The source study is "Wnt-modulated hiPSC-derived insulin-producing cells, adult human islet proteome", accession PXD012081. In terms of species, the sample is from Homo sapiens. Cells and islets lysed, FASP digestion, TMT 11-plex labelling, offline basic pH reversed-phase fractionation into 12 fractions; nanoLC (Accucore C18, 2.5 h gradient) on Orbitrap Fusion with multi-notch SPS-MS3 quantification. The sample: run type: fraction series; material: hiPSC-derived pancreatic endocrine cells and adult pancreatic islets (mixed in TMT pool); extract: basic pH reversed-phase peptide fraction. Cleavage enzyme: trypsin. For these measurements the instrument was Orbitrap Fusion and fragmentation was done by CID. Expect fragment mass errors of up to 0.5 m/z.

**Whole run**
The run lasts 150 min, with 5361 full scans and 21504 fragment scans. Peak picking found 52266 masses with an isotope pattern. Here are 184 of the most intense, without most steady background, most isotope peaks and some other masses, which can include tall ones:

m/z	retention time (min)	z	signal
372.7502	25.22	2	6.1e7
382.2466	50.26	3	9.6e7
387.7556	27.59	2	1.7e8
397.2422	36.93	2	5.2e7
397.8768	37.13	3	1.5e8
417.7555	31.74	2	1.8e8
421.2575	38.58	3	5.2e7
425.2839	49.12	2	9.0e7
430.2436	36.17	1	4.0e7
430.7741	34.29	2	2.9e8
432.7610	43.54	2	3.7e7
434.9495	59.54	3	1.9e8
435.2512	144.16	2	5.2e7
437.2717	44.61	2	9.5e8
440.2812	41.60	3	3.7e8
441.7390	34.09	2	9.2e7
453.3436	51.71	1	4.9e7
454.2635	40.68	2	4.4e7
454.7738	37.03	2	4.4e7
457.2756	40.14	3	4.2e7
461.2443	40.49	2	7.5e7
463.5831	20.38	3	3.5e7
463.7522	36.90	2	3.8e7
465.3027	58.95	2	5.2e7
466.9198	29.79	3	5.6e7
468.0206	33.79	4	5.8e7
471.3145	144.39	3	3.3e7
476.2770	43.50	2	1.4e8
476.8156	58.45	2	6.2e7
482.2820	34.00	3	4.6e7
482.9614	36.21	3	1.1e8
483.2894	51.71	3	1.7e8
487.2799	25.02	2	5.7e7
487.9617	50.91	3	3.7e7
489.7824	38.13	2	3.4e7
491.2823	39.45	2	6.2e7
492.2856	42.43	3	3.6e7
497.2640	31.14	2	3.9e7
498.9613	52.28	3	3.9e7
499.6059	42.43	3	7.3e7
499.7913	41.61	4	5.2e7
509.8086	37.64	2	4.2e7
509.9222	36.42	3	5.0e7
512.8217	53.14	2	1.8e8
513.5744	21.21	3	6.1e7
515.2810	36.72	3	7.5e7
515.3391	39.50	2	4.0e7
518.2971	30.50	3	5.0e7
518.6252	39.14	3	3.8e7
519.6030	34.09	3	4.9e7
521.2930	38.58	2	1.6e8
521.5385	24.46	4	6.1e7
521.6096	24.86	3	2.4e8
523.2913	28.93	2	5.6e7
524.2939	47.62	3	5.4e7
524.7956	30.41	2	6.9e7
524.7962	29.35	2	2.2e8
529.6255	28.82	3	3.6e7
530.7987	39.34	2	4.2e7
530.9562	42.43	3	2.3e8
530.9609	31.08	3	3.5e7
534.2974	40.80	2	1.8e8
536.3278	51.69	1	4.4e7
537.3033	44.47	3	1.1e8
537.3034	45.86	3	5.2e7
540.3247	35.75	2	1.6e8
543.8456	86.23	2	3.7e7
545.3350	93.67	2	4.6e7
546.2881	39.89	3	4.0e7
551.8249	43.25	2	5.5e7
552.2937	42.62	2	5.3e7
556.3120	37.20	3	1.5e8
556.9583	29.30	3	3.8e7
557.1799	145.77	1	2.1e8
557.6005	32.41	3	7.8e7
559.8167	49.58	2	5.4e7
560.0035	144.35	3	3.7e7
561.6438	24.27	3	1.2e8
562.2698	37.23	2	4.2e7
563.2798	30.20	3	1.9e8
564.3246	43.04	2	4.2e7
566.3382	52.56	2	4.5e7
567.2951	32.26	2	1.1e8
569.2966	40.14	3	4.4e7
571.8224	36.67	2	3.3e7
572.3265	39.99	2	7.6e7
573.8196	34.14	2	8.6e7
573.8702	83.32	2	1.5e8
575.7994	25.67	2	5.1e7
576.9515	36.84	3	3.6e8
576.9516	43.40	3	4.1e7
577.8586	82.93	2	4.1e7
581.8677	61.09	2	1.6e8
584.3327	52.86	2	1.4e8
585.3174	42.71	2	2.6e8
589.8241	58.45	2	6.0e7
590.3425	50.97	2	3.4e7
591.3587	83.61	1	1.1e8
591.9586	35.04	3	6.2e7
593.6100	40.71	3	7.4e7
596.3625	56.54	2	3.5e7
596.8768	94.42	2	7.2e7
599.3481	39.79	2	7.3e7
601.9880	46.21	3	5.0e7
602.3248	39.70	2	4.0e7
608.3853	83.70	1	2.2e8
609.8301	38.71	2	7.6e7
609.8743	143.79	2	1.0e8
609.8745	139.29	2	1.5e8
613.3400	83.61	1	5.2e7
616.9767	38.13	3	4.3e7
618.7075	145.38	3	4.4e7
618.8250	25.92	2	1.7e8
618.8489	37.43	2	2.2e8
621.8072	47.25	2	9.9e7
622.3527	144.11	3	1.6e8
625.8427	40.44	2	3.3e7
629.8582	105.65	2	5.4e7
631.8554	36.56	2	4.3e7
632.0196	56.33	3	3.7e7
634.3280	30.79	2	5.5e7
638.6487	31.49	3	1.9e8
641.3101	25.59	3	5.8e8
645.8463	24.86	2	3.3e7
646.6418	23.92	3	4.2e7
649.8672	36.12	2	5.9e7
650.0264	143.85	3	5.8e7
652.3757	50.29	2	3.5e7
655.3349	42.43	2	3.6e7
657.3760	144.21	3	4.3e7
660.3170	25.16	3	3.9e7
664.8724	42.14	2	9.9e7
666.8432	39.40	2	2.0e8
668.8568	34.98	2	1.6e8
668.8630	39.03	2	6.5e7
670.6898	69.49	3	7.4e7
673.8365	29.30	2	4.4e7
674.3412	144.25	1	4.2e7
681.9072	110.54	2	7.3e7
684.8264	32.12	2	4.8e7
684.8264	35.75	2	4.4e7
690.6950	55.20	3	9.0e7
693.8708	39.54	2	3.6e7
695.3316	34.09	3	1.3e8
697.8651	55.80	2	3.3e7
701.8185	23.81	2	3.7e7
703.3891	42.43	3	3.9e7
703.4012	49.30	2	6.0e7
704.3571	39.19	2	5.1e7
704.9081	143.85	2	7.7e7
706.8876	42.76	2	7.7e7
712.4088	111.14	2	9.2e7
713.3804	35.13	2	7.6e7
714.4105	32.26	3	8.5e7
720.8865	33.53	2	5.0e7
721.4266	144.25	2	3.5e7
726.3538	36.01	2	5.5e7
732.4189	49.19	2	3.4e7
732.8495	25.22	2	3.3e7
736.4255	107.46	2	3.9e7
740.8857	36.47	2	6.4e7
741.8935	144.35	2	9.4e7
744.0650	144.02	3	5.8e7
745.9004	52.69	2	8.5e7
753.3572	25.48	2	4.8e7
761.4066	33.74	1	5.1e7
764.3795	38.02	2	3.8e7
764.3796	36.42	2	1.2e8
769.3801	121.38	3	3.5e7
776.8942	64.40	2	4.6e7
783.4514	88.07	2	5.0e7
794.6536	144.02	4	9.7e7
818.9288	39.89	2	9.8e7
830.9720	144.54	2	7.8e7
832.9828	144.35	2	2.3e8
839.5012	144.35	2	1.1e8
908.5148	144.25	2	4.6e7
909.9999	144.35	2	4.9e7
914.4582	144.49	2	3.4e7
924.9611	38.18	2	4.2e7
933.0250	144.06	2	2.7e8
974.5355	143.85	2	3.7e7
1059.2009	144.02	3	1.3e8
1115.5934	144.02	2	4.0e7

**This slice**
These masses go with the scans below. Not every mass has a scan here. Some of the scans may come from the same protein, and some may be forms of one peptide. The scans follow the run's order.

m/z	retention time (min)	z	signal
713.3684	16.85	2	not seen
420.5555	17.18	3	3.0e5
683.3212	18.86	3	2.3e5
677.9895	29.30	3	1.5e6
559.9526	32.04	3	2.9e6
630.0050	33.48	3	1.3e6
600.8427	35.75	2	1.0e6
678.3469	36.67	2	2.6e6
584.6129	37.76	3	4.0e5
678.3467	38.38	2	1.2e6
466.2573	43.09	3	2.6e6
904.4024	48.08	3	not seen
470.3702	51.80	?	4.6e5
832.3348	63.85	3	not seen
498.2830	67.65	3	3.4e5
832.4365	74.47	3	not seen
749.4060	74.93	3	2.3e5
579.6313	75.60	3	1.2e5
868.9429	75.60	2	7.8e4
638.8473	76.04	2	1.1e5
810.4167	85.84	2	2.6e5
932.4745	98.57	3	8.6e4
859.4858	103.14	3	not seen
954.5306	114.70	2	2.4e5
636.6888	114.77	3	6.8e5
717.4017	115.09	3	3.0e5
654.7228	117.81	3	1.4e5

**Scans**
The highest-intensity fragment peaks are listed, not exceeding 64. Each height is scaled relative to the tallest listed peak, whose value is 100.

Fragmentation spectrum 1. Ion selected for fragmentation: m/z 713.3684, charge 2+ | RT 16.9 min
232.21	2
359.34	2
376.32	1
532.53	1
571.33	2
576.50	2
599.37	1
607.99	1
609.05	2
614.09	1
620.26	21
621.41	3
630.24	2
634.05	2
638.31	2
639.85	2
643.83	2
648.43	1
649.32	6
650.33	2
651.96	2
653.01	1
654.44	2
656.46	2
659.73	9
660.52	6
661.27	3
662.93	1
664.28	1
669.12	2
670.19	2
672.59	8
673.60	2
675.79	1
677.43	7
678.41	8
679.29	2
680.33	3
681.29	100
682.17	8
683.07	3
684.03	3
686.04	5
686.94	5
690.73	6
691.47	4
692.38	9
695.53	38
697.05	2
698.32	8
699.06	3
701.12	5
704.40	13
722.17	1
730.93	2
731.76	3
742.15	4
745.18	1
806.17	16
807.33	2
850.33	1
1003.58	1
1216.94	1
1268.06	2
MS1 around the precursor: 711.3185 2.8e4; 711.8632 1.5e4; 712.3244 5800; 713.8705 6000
Peak annotations:
- 576.50: y3
- 620.26: b3
- 621.41: b3 M+1
- 806.17: y5
- 807.33: y5 M+1
Top candidate: (tmt)-EM(ox)NTEAEK(tmt) - more likely than not, 70% or (tmt)-NEM(ox)TAEEK(tmt) - less likely, 20%
Another sequence also explains some of the peaks.
Protein: Protein lin-9 homolog (LIN9, Q5TKA1), if the peptide is right

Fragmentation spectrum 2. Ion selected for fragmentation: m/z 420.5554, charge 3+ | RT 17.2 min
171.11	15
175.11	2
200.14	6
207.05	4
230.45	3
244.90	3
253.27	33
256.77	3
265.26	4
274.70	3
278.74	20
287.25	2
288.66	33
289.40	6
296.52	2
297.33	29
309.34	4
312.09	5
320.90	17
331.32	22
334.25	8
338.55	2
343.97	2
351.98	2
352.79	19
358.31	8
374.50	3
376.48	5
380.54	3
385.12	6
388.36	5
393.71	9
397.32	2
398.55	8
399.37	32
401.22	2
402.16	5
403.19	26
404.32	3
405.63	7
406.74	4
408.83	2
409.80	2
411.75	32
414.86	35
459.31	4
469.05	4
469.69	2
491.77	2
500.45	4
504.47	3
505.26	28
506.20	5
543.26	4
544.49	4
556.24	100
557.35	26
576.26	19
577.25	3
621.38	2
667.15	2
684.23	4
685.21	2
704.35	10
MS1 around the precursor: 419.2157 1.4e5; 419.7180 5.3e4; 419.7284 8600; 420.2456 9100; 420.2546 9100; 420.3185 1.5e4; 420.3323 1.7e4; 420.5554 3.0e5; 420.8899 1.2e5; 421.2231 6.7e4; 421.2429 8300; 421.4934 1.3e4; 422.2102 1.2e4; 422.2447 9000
Peak annotations:
- 175.11: y1
- 253.27: b2++
- 278.74: y4++
- 288.66: b3++
- 312.09: y2
- 352.79: b4++
- 358.31: b1
- 414.86: precursor-H2O+++
- 459.31: y3
- 505.26: b2
- 506.20: b2 M+1
- 556.24: y4
- 557.35: y4 M+1
- 576.26: b3
- 577.25: b3 M+1
- 704.35: b4
Top candidate: (tmt)-QM(ox)AQPFHR - almost certain, 99%
Protein: General transcription and DNA repair factor IIH helicase subunit XPD (ERCC2, P18074)

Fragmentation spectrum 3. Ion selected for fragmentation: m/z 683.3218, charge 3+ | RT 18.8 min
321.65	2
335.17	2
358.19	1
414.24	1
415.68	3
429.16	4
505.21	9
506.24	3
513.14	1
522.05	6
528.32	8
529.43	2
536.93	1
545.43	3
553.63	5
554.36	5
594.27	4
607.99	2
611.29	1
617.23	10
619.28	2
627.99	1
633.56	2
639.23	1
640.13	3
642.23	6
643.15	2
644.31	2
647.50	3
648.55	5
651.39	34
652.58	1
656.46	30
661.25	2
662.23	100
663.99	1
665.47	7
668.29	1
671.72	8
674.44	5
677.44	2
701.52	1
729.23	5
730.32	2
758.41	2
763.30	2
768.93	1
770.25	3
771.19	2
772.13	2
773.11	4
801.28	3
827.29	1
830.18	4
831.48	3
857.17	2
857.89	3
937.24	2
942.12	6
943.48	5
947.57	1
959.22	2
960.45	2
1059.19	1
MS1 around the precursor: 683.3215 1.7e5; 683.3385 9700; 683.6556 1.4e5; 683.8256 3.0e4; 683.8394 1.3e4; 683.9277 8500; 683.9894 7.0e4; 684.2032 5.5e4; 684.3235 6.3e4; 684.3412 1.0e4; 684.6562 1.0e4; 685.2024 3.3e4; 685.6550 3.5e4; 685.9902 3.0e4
Peak annotations:
- 335.17: y2
- 415.68: y7++
- 429.16: b2
- 505.21: y4
- 506.24: y4 M+1
- 528.32: b3
- 529.43: b3 M+1
- 553.63: y9++
- 642.23: y5
- 643.15: y5 M+1
- 651.39: b10-H2O++
- 656.46: b4
- 729.23: y6
- 730.32: y6 M+1
- 770.25: b5
- 771.19: b5 M+1
- 830.18: y7
- 959.22: y8
Top candidate: (tmt)-QAVQNGDM(ox)ETSHGIC(cam)R - almost certain, 99%
Protein: Importin-13 (IPO13, O94829)

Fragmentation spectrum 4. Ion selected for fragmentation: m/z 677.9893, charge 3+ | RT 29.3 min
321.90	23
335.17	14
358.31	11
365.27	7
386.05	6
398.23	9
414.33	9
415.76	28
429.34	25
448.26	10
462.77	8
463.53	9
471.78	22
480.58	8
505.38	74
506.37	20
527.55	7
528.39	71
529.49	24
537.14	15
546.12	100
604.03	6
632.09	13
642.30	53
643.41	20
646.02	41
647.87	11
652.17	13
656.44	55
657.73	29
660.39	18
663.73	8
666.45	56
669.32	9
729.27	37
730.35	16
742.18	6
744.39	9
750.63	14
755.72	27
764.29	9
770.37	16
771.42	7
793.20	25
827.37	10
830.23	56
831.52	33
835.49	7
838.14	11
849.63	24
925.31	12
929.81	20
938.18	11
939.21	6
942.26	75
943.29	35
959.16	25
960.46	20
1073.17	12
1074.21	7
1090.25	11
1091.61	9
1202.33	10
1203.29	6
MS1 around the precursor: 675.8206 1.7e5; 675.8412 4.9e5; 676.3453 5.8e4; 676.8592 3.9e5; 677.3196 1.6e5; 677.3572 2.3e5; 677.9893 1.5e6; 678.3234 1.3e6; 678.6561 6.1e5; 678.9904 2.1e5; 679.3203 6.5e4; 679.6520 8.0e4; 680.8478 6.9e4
Against scan 3, this peptide measures about 16.00 Da lighter. Shared peaks include that scan's b3, b4, b5, y2, y4, y5, y6 and y7. Shifted by that mass, divided by the ion's charge: that scan's y9++ to 546.12.
Peak annotations:
- 321.90: y5++
- 335.17: y2
- 358.31: b1
- 365.27: y6++
- 415.76: y7++ or y11-H2O+++
- 429.34: b2
- 448.26: y3
- 480.58: y8++
- 505.38: y4
- 506.37: y4 M+1
- 528.39: b3
- 529.49: b3 M+1
- 546.12: y9++
- 632.09: y11++
- 642.30: y5
- 643.41: y5 M+1
- 652.17: b10++
- 656.44: b4
- 729.27: y6
- 730.35: y6 M+1
- 764.29: b12++
- 770.37: b5
- 771.42: b5 M+1
- 827.37: b6
- 830.23: y7
- 838.14: y15++
- 849.63: b14++
- 929.81: b15++
Top candidate: (tmt)-QAVQNGDMETSHGIC(cam)R - almost certain, 99%
Protein: Importin-13 (IPO13, O94829)

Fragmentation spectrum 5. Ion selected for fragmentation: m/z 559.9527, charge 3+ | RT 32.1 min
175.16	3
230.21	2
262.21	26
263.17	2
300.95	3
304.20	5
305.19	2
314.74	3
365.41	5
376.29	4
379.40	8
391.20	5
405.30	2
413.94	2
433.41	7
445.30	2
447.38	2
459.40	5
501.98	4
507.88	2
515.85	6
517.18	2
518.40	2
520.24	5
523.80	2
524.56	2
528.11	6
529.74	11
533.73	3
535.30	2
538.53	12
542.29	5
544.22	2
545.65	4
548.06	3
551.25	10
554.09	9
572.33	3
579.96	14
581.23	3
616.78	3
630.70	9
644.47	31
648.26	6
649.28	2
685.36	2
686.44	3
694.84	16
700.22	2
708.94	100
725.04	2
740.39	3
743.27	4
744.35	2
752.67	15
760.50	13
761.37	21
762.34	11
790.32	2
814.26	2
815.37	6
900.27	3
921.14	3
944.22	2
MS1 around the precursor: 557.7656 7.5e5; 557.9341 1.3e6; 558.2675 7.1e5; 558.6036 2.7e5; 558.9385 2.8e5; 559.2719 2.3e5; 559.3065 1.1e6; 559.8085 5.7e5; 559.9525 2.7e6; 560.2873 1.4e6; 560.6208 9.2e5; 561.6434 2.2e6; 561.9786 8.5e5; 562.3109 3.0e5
Peak annotations:
- 175.16: y1
- 262.21: y2
- 314.74: b3++
- 391.20: y3
- 459.40: b5++
- 515.85: b6++
- 520.24: y4
- 554.09: precursor-H2O+++
- 579.96: b7++
- 644.47: b8++
- 648.26: y5
- 649.28: y5 M+1
- 708.94: b9++
- 740.39: b4-NH3
- 752.67: b10++
- 761.37: y6
- 762.34: y6 M+1
Top candidate: (tmt)-LREEC(cam)LQEESR - almost certain, 99%
Protein: Intraflagellar transport protein 81 homolog (IFT81, Q8WYA0)

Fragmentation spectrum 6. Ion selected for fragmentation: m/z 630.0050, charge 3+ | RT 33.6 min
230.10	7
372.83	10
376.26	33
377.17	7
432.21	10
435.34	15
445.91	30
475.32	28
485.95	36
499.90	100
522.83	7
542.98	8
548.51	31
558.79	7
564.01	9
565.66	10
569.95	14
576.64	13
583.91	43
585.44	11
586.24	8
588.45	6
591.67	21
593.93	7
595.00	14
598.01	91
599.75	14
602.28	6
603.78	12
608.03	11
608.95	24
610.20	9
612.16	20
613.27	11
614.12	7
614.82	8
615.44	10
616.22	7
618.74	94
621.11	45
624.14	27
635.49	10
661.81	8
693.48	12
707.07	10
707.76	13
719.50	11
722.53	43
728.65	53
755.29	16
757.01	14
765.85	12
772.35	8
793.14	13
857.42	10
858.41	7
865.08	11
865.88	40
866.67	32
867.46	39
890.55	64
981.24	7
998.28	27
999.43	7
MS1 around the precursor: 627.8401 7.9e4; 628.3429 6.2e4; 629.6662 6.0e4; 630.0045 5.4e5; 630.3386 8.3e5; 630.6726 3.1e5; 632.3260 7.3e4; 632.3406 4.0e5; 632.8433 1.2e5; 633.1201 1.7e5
Peak annotations:
- 376.26: y1
- 377.17: y1 M+1
- 435.34: b6++
- 445.91: y6++
- 475.32: y2
- 499.90: b7++
- 548.51: b8++
- 558.79: y8++
- 583.91: b9++
- 624.14: precursor-H2O+++
- 635.49: y3
- 707.76: b11++
- 722.53: y4
- 755.29: b5-NH3
- 757.01: b12++
- 765.85: y12++
- 772.35: b5
- 890.55: y6
Top candidate: (tmt)-EREGAPEPASC(cam)VK(tmt) - almost certain, 99%
Protein: Condensin-2 complex subunit H2 (NCAPH2, Q6IBW4)

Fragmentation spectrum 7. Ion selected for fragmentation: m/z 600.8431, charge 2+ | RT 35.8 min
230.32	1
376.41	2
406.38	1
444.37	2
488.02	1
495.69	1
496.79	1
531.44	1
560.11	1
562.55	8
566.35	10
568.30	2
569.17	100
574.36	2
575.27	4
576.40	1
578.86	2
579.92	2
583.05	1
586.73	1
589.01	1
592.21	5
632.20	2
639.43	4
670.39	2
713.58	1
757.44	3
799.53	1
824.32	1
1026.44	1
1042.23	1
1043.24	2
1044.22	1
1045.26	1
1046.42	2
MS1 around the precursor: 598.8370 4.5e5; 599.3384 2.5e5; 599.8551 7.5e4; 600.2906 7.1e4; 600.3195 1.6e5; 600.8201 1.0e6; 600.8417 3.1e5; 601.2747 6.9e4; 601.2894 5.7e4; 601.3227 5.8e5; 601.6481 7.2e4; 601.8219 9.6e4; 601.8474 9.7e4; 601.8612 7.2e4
Peak annotations:
- 757.44: y6
- 799.53: b5
Top candidate: (tmt)-TIPEEQVR - highly likely, 90%
Protein: FH2 domain-containing protein 1 (FHDC1, Q9C0D6)

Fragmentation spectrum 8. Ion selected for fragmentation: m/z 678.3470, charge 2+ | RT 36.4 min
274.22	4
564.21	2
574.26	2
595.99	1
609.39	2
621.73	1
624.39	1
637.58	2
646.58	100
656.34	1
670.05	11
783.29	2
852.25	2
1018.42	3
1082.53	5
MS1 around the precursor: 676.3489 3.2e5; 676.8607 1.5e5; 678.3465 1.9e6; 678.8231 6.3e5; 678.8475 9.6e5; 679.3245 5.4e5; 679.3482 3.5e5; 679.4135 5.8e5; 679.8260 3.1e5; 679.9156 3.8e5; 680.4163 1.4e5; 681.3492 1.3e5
Peak annotations:
- 274.22: y2
- 1082.53: b8
Top candidate: (tmt)-GMM(ox)STVTEVR - less likely, 35% or (tmt)-GM(ox)MSTVTEVR - less likely, 25%
The doubt is over which residue is modified.
Protein: Proteasome adapter and scaffold protein ECM29 (ECPAS, Q5VYK3), if the peptide is right

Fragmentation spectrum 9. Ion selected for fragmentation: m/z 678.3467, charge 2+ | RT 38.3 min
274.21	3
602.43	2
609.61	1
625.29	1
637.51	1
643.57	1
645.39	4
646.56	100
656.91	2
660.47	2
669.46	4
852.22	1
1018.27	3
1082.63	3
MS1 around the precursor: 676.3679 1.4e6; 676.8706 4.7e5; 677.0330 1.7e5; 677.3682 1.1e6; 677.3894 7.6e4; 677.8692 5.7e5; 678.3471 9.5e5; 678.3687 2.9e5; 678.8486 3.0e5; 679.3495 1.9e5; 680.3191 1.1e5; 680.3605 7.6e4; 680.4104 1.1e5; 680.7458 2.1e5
Peak annotations:
- 274.21: y2
- 669.46: precursor-H2O++
- 1082.63: b8
Top candidate: (tmt)-GMM(ox)STVTEVR - less likely, 35% or (tmt)-GM(ox)MSTVTEVR - less likely, 25%
The doubt is over which residue is modified.
Protein: Proteasome adapter and scaffold protein ECM29 (ECPAS, Q5VYK3), if the peptide is right

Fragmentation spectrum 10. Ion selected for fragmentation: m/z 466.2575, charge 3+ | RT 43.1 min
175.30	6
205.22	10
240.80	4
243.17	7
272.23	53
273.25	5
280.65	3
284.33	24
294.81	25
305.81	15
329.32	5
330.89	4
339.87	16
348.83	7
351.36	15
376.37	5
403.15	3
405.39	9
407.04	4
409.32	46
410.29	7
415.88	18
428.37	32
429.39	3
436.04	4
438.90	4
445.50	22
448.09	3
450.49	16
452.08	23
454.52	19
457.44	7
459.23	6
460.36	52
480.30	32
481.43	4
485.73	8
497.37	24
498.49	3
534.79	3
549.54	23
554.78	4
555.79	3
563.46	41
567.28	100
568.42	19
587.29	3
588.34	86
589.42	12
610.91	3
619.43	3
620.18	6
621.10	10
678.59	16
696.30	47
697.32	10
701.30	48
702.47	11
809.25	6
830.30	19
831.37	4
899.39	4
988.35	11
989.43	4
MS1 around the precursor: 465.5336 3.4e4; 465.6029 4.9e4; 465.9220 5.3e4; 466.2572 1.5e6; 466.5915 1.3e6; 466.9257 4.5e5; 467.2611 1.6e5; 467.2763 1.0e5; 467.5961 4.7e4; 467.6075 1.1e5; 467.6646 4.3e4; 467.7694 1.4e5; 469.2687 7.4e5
Peak annotations:
- 175.30: y1
- 205.22: y3++
- 240.80: y4++
- 272.23: y2
- 284.33: y5++
- 294.81: b3++
- 329.32: b1
- 339.87: y6-H2O++
- 348.83: y6++
- 405.39: y7++
- 409.32: y3
- 415.88: b5++
- 428.37: b2
- 429.39: b2 M+1
- 450.49: b6-H2O++
- 459.23: b6++
- 460.36: precursor-H2O+++
- 480.30: y4
- 481.43: y4 M+1
- 534.79: y9++
- 563.46: b8++
- 567.28: y5
- 568.42: y5 M+1
- 588.34: b3
- 589.42: b3 M+1
- 696.30: y6
- 697.32: y6 M+1
- 701.30: b4
- 702.47: b4 M+1
- 830.30: b5
- 831.37: b5 M+1
- 988.35: b7
- 989.43: b7 M+1
Top candidate: (tmt)-VVC(cam)LESAHPR - almost certain, 99%
Protein: LEM domain-containing protein 2 (LEMD2, Q8NC56)

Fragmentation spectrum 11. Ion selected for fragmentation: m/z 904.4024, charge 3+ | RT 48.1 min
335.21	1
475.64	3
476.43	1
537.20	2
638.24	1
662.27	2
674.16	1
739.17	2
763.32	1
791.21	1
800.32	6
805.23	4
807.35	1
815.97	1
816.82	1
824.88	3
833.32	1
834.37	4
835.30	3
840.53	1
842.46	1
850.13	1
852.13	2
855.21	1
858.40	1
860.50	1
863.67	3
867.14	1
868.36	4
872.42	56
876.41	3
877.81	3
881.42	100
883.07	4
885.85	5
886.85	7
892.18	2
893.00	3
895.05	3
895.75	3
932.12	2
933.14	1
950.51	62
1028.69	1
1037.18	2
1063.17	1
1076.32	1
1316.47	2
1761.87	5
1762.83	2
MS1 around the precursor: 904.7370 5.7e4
Peak annotations:
- 475.64: y8++
- 537.20: y4
- 824.88: b13++
- 834.37: b6
- 872.42: b14-H2O++
- 881.42: b14++
- 950.51: y8
- 1761.87: b14
- 1762.83: b14 M+1
Top candidate: (tmt)-GNNFTANQNNDDNIPNTTSDC(cam)R - highly likely, 90%
Protein: Zinc finger and BTB domain-containing protein 5 (ZBTB5, O15062)

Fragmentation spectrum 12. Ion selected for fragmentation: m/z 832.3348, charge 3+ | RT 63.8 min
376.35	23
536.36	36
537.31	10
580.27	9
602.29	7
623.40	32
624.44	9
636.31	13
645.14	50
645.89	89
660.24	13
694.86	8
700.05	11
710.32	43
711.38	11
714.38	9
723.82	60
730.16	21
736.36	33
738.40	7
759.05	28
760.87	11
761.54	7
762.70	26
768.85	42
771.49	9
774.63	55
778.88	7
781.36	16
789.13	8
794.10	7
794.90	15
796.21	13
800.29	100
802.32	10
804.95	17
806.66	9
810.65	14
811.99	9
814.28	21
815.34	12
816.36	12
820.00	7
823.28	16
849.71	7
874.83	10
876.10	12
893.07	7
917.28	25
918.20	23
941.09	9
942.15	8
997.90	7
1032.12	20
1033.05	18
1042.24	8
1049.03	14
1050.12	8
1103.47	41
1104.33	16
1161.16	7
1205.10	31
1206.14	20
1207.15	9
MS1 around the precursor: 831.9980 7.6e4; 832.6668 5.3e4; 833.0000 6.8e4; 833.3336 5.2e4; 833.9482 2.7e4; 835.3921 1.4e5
Peak annotations: -
Top candidate: no confident match

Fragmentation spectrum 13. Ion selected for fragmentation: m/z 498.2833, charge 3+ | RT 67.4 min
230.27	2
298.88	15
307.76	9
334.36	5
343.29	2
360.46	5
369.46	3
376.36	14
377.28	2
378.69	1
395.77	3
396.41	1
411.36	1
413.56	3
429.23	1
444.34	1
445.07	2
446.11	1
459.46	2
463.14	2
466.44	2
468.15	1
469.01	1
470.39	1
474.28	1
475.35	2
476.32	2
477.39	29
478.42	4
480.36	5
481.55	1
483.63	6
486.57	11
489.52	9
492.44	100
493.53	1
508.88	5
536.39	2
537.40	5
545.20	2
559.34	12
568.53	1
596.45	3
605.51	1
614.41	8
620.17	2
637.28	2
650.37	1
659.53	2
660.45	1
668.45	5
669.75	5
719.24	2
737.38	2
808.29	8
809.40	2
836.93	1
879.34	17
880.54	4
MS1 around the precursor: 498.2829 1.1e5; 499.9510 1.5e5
Peak annotations:
- 307.76: y3++
- 343.29: y4++
- 369.46: b4++
- 376.36: y1
- 395.77: b5-H2O++
- 477.39: y2
- 478.42: y2 M+1
- 492.44: precursor-H2O+++
- 508.88: b7++
- 537.40: b2
- 596.45: y3-H2O
- 614.41: y3
- 668.45: y4-NH3
- 737.38: b4
- 808.29: b5
- 809.40: b5 M+1
- 879.34: b6
Top candidate: (tmt)-FC(cam)LSAAHTK(tmt) - almost certain, 99%
Protein: Serine palmitoyltransferase 2 (SPTLC2, O15270)

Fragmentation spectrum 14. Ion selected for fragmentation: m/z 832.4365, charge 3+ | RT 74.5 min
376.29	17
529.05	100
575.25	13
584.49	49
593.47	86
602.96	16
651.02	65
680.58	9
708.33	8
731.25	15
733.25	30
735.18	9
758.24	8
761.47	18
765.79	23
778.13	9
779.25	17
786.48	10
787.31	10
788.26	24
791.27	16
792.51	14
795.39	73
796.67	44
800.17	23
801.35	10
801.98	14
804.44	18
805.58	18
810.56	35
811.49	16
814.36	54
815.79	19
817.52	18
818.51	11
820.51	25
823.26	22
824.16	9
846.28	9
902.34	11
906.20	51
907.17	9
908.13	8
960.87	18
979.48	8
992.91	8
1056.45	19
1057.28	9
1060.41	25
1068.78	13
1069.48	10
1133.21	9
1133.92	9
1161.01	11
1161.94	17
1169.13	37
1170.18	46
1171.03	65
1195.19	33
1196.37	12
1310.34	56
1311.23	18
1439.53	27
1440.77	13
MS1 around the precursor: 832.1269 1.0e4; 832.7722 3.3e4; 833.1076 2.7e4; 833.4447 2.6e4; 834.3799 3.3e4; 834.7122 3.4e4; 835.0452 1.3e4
Peak annotations:
- 376.29: y1
- 529.05: y5++
- 575.25: b3
- 593.47: y6++
- 651.02: y7++
- 708.33: y8++
- 733.25: y2
- 791.27: b5
- 795.39: y10++
- 846.28: y3
- 906.20: b6
- 907.17: b6 M+1
- 960.87: y13++
- 1056.45: y5
- 1057.28: y5 M+1
- 1068.78: y15++
- 1195.19: b9
- 1196.37: b9 M+1
- 1310.34: b10
- 1311.23: b10 M+1
- 1439.53: b11
Top candidate: (tmt)-ESESEDSSDDEPLIK(tmt)K(tmt) - almost certain, 99%
Protein: Protein DEK (DEK, P35659)

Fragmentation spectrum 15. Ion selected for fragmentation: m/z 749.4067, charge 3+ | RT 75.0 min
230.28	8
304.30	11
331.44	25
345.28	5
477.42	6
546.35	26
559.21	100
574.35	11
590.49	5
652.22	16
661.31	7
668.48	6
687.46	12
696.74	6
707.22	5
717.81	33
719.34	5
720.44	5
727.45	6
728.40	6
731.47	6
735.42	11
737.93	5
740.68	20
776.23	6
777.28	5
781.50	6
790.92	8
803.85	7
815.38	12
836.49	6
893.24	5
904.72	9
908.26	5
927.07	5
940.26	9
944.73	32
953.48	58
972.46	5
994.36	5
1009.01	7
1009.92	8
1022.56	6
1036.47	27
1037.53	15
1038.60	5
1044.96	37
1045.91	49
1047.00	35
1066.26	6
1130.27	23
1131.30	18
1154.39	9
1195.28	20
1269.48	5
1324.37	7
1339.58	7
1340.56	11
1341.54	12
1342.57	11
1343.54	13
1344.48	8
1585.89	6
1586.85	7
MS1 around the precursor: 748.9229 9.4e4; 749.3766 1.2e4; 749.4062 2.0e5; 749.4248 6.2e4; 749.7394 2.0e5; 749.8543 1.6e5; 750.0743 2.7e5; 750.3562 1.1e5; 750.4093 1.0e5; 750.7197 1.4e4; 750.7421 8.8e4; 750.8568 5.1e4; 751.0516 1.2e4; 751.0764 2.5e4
Peak annotations:
- 304.30: y2
- 331.44: y3++ or a1
- 546.35: a3
- 559.21: y7++
- 574.35: b3
- 652.22: y9++
- 661.31: y3
- 687.46: b4
- 815.38: b5
- 944.73: y14++
- 1036.47: b14++
- 1585.89: b12
- 1586.85: b12 M+1
Top candidate: (tmt)-ESQLQEADLQVDK(tmt)ER - almost certain, 99%
Protein: Oligophrenin-1 (OPHN1, O60890)

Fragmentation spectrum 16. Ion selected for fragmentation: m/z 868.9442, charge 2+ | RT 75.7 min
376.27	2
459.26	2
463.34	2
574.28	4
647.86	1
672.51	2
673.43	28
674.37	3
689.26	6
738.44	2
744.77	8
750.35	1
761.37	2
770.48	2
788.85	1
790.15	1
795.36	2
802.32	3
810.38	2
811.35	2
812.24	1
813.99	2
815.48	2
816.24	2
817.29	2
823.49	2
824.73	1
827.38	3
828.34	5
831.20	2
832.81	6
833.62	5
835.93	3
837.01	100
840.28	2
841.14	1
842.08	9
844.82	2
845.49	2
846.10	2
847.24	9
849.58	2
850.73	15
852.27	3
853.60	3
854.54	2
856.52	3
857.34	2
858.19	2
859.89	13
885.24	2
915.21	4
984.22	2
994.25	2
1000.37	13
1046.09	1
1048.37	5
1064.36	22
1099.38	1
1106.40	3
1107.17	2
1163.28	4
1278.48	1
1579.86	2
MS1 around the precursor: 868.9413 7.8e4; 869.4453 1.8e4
Peak annotations:
- 376.27: y1
- 459.26: b2
- 463.34: y2
- 574.28: b3
- 673.43: y4
- 674.37: y4 M+1
- 689.26: b4
- 802.32: b5
- 859.89: precursor-H2O++
- 1064.36: b7
Top candidate: (tmt)-NDDDIM(ox)DPISK(tmt) - almost certain, 99%
Protein: Serine/threonine-protein phosphatase 4 regulatory subunit 3A (PPP4R3A, Q6IN85)

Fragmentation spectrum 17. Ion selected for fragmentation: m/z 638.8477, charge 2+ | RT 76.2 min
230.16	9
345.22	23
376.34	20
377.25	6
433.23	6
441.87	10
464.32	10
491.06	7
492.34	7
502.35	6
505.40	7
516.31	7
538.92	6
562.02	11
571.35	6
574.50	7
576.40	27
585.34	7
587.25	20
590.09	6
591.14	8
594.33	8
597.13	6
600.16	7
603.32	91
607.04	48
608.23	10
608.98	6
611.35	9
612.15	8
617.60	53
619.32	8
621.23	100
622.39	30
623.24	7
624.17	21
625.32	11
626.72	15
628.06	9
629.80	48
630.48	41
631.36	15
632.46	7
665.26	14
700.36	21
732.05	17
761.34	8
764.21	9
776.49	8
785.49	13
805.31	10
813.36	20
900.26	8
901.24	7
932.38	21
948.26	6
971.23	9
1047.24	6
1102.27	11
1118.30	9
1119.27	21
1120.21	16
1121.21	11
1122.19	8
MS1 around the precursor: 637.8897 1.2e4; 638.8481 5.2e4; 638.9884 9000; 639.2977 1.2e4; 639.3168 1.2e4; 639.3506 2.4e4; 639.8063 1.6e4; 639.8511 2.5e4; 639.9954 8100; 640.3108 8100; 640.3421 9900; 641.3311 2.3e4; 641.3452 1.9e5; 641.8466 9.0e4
Peak annotations:
- 345.22: b1
- 464.32: y4
- 516.31: b3
- 587.25: b4
- 629.80: precursor-H2O++
- 700.36: b5
- 761.34: y7
- 813.36: b6
- 900.26: b7
- 932.38: y9
Top candidate: (tmt)-DGNALISAMR - almost certain, 99%
Protein: Oligophrenin-1 (OPHN1, O60890)

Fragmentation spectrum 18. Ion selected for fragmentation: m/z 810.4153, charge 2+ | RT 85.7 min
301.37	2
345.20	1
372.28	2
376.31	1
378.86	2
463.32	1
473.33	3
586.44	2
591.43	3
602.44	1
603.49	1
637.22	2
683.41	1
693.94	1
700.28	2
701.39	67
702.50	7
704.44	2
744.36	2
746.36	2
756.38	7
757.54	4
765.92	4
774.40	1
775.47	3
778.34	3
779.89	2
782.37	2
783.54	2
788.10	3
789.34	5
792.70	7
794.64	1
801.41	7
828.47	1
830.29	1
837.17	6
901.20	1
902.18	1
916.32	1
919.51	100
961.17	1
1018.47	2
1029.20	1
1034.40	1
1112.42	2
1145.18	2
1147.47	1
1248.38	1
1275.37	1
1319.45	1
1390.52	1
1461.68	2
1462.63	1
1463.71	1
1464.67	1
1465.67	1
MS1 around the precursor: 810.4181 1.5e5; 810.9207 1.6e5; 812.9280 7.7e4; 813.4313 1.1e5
Peak annotations:
- 473.33: b3
- 586.44: b4
- 701.39: b5
- 702.50: b5 M+1
- 801.41: precursor-H2O++
- 919.51: y7
- 1018.47: b8
Top candidate: (tmt)-AATLDPGYYTYR - almost certain, 99%
Protein: Receptor for retinol uptake STRA6 (STRA6, Q9BX79)

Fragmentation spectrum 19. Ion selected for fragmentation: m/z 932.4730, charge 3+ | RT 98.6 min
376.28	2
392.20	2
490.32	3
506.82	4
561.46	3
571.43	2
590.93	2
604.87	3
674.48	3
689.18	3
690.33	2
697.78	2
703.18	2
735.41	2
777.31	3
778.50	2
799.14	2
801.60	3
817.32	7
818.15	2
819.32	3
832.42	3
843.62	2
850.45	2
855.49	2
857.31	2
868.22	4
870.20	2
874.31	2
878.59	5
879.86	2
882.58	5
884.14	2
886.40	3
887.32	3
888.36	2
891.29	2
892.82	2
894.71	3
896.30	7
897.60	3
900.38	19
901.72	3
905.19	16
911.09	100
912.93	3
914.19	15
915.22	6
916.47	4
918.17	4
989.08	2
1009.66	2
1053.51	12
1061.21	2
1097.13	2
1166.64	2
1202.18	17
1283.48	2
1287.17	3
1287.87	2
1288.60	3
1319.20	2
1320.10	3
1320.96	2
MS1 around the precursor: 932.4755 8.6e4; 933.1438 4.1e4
Peak annotations:
- 506.82: b4++
- 604.87: b6++
- 735.41: b8++
- 777.31: y6
- 778.50: y6 M+1
- 1202.18: y17++
Top candidate: (tmt)-YVYK(tmt)PVM(ox)NQTC(cam)C(cam)PQYTIR - highly likely, 90%
Protein: Arginyl-tRNA--protein transferase 1 (ATE1, O95260)

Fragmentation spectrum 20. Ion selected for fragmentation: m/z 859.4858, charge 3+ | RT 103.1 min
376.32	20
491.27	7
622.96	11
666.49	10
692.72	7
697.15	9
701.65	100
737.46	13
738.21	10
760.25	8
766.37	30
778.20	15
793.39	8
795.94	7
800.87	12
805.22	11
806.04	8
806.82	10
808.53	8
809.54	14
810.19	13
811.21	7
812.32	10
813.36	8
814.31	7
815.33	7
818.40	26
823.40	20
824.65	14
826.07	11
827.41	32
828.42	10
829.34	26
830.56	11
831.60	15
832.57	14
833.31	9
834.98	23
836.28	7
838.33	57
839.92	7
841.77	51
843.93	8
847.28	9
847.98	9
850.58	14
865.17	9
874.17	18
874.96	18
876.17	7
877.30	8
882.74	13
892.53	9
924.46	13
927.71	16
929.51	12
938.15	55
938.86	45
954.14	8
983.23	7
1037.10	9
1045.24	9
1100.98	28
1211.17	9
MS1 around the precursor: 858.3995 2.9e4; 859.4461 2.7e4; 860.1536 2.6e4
Peak annotations:
- 376.32: y1
- 491.27: y2
- 622.96: b7++
- 666.49: b8++
- 701.65: y4
- 766.37: b10++
- 810.19: b11++
- 829.34: y5
- 938.86: b13++ or y15++
- 1100.98: b16++
Top candidate: (tmt)-IK(tmt)TELNSSAESEQPLDK(tmt) - almost certain, 99%
Protein: PAX3- and PAX7-binding protein 1 (PAXBP1, Q9Y5B6)

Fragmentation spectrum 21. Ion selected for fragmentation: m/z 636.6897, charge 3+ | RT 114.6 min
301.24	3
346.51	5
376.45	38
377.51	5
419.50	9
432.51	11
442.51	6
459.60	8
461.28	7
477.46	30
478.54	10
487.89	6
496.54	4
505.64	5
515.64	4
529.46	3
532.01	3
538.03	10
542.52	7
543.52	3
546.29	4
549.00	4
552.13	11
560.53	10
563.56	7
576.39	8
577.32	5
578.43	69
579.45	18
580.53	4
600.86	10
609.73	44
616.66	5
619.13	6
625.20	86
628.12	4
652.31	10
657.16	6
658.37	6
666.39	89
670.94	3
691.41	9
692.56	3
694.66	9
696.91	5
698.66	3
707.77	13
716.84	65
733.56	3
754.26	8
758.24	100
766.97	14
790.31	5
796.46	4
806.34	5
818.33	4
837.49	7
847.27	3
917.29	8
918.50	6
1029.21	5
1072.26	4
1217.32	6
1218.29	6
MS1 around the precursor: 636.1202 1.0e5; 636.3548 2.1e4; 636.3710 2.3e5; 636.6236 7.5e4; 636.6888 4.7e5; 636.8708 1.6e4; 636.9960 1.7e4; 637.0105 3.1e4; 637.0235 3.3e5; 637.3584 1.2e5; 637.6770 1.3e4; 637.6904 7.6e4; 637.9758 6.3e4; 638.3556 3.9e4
Peak annotations:
- 301.24: a1
- 376.45: y1
- 377.51: y1 M+1
- 442.51: b2
- 477.46: y2
- 478.54: y2 M+1
- 496.54: y7++
- 529.46: b3
- 552.13: b8++
- 560.53: y3-H2O
- 576.39: y8++
- 578.43: y3
- 579.45: y3 M+1
- 609.73: b9++
- 691.41: y4
- 692.56: y4 M+1
- 716.84: b11++
- 758.24: b12-H2O++
- 766.97: b12++
Top candidate: (tmt)-VLSEVC(cam)GQDITTK(tmt) - almost certain, 99%
Protein: Serine/threonine-protein phosphatase 2A 65 kDa regulatory subunit A alpha isoform (PPP2R1A, P30153)

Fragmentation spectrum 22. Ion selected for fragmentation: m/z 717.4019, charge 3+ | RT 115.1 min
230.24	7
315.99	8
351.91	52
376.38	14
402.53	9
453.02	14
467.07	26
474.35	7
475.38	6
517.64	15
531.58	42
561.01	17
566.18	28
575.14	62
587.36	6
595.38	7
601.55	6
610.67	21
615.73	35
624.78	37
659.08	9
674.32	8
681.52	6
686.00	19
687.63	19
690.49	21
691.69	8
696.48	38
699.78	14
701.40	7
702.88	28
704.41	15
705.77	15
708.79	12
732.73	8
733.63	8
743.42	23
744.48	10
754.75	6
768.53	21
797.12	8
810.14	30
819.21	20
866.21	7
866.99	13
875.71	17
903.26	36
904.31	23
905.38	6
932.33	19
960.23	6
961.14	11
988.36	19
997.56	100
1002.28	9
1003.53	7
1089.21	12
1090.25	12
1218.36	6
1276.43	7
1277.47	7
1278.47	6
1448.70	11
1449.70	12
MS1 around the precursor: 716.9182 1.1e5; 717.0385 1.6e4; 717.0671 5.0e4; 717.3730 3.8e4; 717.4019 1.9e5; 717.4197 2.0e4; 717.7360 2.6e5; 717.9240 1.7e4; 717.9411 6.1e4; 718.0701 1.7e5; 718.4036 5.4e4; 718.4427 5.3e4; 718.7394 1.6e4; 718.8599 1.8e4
Peak annotations:
- 351.91: b2++
- 402.53: b3++
- 467.07: b4++
- 531.58: b5++
- 575.14: b6++
- 587.36: b1
- 624.78: b7++
- 704.41: b8++
- 732.73: b9++
- 743.42: y7
- 744.48: y7 M+1
- 768.53: b10++
- 819.21: b11++
- 875.71: b12++
- 903.26: y8
- 904.31: y8 M+1
- 932.33: b4
- 988.36: b14++
- 1002.28: y9
- 1218.36: y11
- 1448.70: y13
- 1449.70: y13 M+1
Top candidate: (tmt)-K(tmt)DTEESVC(cam)GATLLLR - almost certain, 99%
Protein: Zinc finger ZZ-type and EF-hand domain-containing protein 1 (ZZEF1, O43149)

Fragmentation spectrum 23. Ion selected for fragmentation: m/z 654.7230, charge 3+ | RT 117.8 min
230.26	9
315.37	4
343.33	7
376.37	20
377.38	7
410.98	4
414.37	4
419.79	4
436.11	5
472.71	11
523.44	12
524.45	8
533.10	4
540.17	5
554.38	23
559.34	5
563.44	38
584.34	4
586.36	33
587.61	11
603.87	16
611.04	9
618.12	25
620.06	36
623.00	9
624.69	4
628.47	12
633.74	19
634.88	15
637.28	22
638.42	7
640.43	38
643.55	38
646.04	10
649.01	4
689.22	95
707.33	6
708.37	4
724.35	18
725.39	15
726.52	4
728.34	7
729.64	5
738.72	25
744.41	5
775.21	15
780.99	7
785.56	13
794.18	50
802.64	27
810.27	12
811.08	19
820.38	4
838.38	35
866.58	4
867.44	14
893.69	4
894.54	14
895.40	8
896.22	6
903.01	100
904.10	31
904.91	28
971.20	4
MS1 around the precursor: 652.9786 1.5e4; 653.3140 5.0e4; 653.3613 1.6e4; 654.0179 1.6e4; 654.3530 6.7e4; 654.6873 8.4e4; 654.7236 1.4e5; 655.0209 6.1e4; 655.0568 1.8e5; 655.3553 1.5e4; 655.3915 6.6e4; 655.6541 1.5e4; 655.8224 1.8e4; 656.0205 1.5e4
Peak annotations:
- 315.37: a1
- 343.33: b1
- 414.37: b2
- 586.36: y5 or b4
- 618.12: b7++
- 689.22: y10++ or b9++
- 728.34: y7
- 738.72: b10++
- 775.21: y12++
- 802.64: b11++
- 810.27: y13++
- 838.38: b12++
- 894.54: b13++
Top candidate: (tmt)-LAGDK(tmt)YQAAVQALR - almost certain, 99%
Protein: Serine hydroxymethyltransferase, cytosolic (SHMT1, P34896)

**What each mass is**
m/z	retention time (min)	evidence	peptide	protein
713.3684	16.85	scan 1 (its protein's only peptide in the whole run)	(tmt)-EM(ox)NTEAEK(tmt) (uncertain)	LIN9, if the peptide is right (rests on one peptide)
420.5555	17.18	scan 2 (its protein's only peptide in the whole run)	(tmt)-QM(ox)AQPFHR	ERCC2 (rests on one peptide)
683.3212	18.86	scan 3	(tmt)-QAVQNGDM(ox)ETSHGIC(cam)R	IPO13
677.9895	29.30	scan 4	(tmt)-QAVQNGDMETSHGIC(cam)R	IPO13
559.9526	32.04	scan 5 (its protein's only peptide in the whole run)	(tmt)-LREEC(cam)LQEESR	IFT81 (rests on one peptide)
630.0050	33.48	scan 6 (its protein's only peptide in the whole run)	(tmt)-EREGAPEPASC(cam)VK(tmt)	NCAPH2 (rests on one peptide)
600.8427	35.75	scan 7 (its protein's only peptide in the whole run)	(tmt)-TIPEEQVR	FHDC1 (rests on one peptide)
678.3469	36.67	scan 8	(tmt)-GMM(ox)STVTEVR (only a guess)	ECPAS, if the peptide is right
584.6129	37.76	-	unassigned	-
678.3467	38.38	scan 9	(tmt)-GMM(ox)STVTEVR (only a guess)	ECPAS, if the peptide is right
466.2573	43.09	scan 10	(tmt)-VVC(cam)LESAHPR	LEMD2
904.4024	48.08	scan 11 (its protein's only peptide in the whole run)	(tmt)-GNNFTANQNNDDNIPNTTSDC(cam)R	ZBTB5 (rests on one peptide)
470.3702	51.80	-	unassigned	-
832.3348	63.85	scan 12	unassigned	-
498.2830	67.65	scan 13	(tmt)-FC(cam)LSAAHTK(tmt)	SPTLC2
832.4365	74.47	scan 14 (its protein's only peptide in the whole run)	(tmt)-ESESEDSSDDEPLIK(tmt)K(tmt)	DEK (rests on one peptide)
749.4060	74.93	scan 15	(tmt)-ESQLQEADLQVDK(tmt)ER	OPHN1
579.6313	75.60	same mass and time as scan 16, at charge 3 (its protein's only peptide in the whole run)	(tmt)-NDDDIM(ox)DPISK(tmt)	PPP4R3A (rests on one peptide)
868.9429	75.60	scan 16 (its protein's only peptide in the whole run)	(tmt)-NDDDIM(ox)DPISK(tmt)	PPP4R3A (rests on one peptide)
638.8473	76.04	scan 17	(tmt)-DGNALISAMR	OPHN1
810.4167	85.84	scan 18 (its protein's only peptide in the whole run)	(tmt)-AATLDPGYYTYR	STRA6 (rests on one peptide)
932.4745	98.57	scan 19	(tmt)-YVYK(tmt)PVM(ox)NQTC(cam)C(cam)PQYTIR	ATE1
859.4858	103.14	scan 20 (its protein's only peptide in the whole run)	(tmt)-IK(tmt)TELNSSAESEQPLDK(tmt)	PAXBP1 (rests on one peptide)
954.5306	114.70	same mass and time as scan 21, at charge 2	(tmt)-VLSEVC(cam)GQDITTK(tmt)	PPP2R1A
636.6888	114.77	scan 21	(tmt)-VLSEVC(cam)GQDITTK(tmt)	PPP2R1A
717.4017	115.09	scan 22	(tmt)-K(tmt)DTEESVC(cam)GATLLLR	ZZEF1
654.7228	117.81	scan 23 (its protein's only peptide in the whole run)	(tmt)-LAGDK(tmt)YQAAVQALR	SHMT1 (rests on one peptide)

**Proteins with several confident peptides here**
- Scans 15 and 17: 2 peptides of Oligophrenin-1 (OPHN1, O60890). These scans cover residues 42-51 and 157-171 of its 802 residues.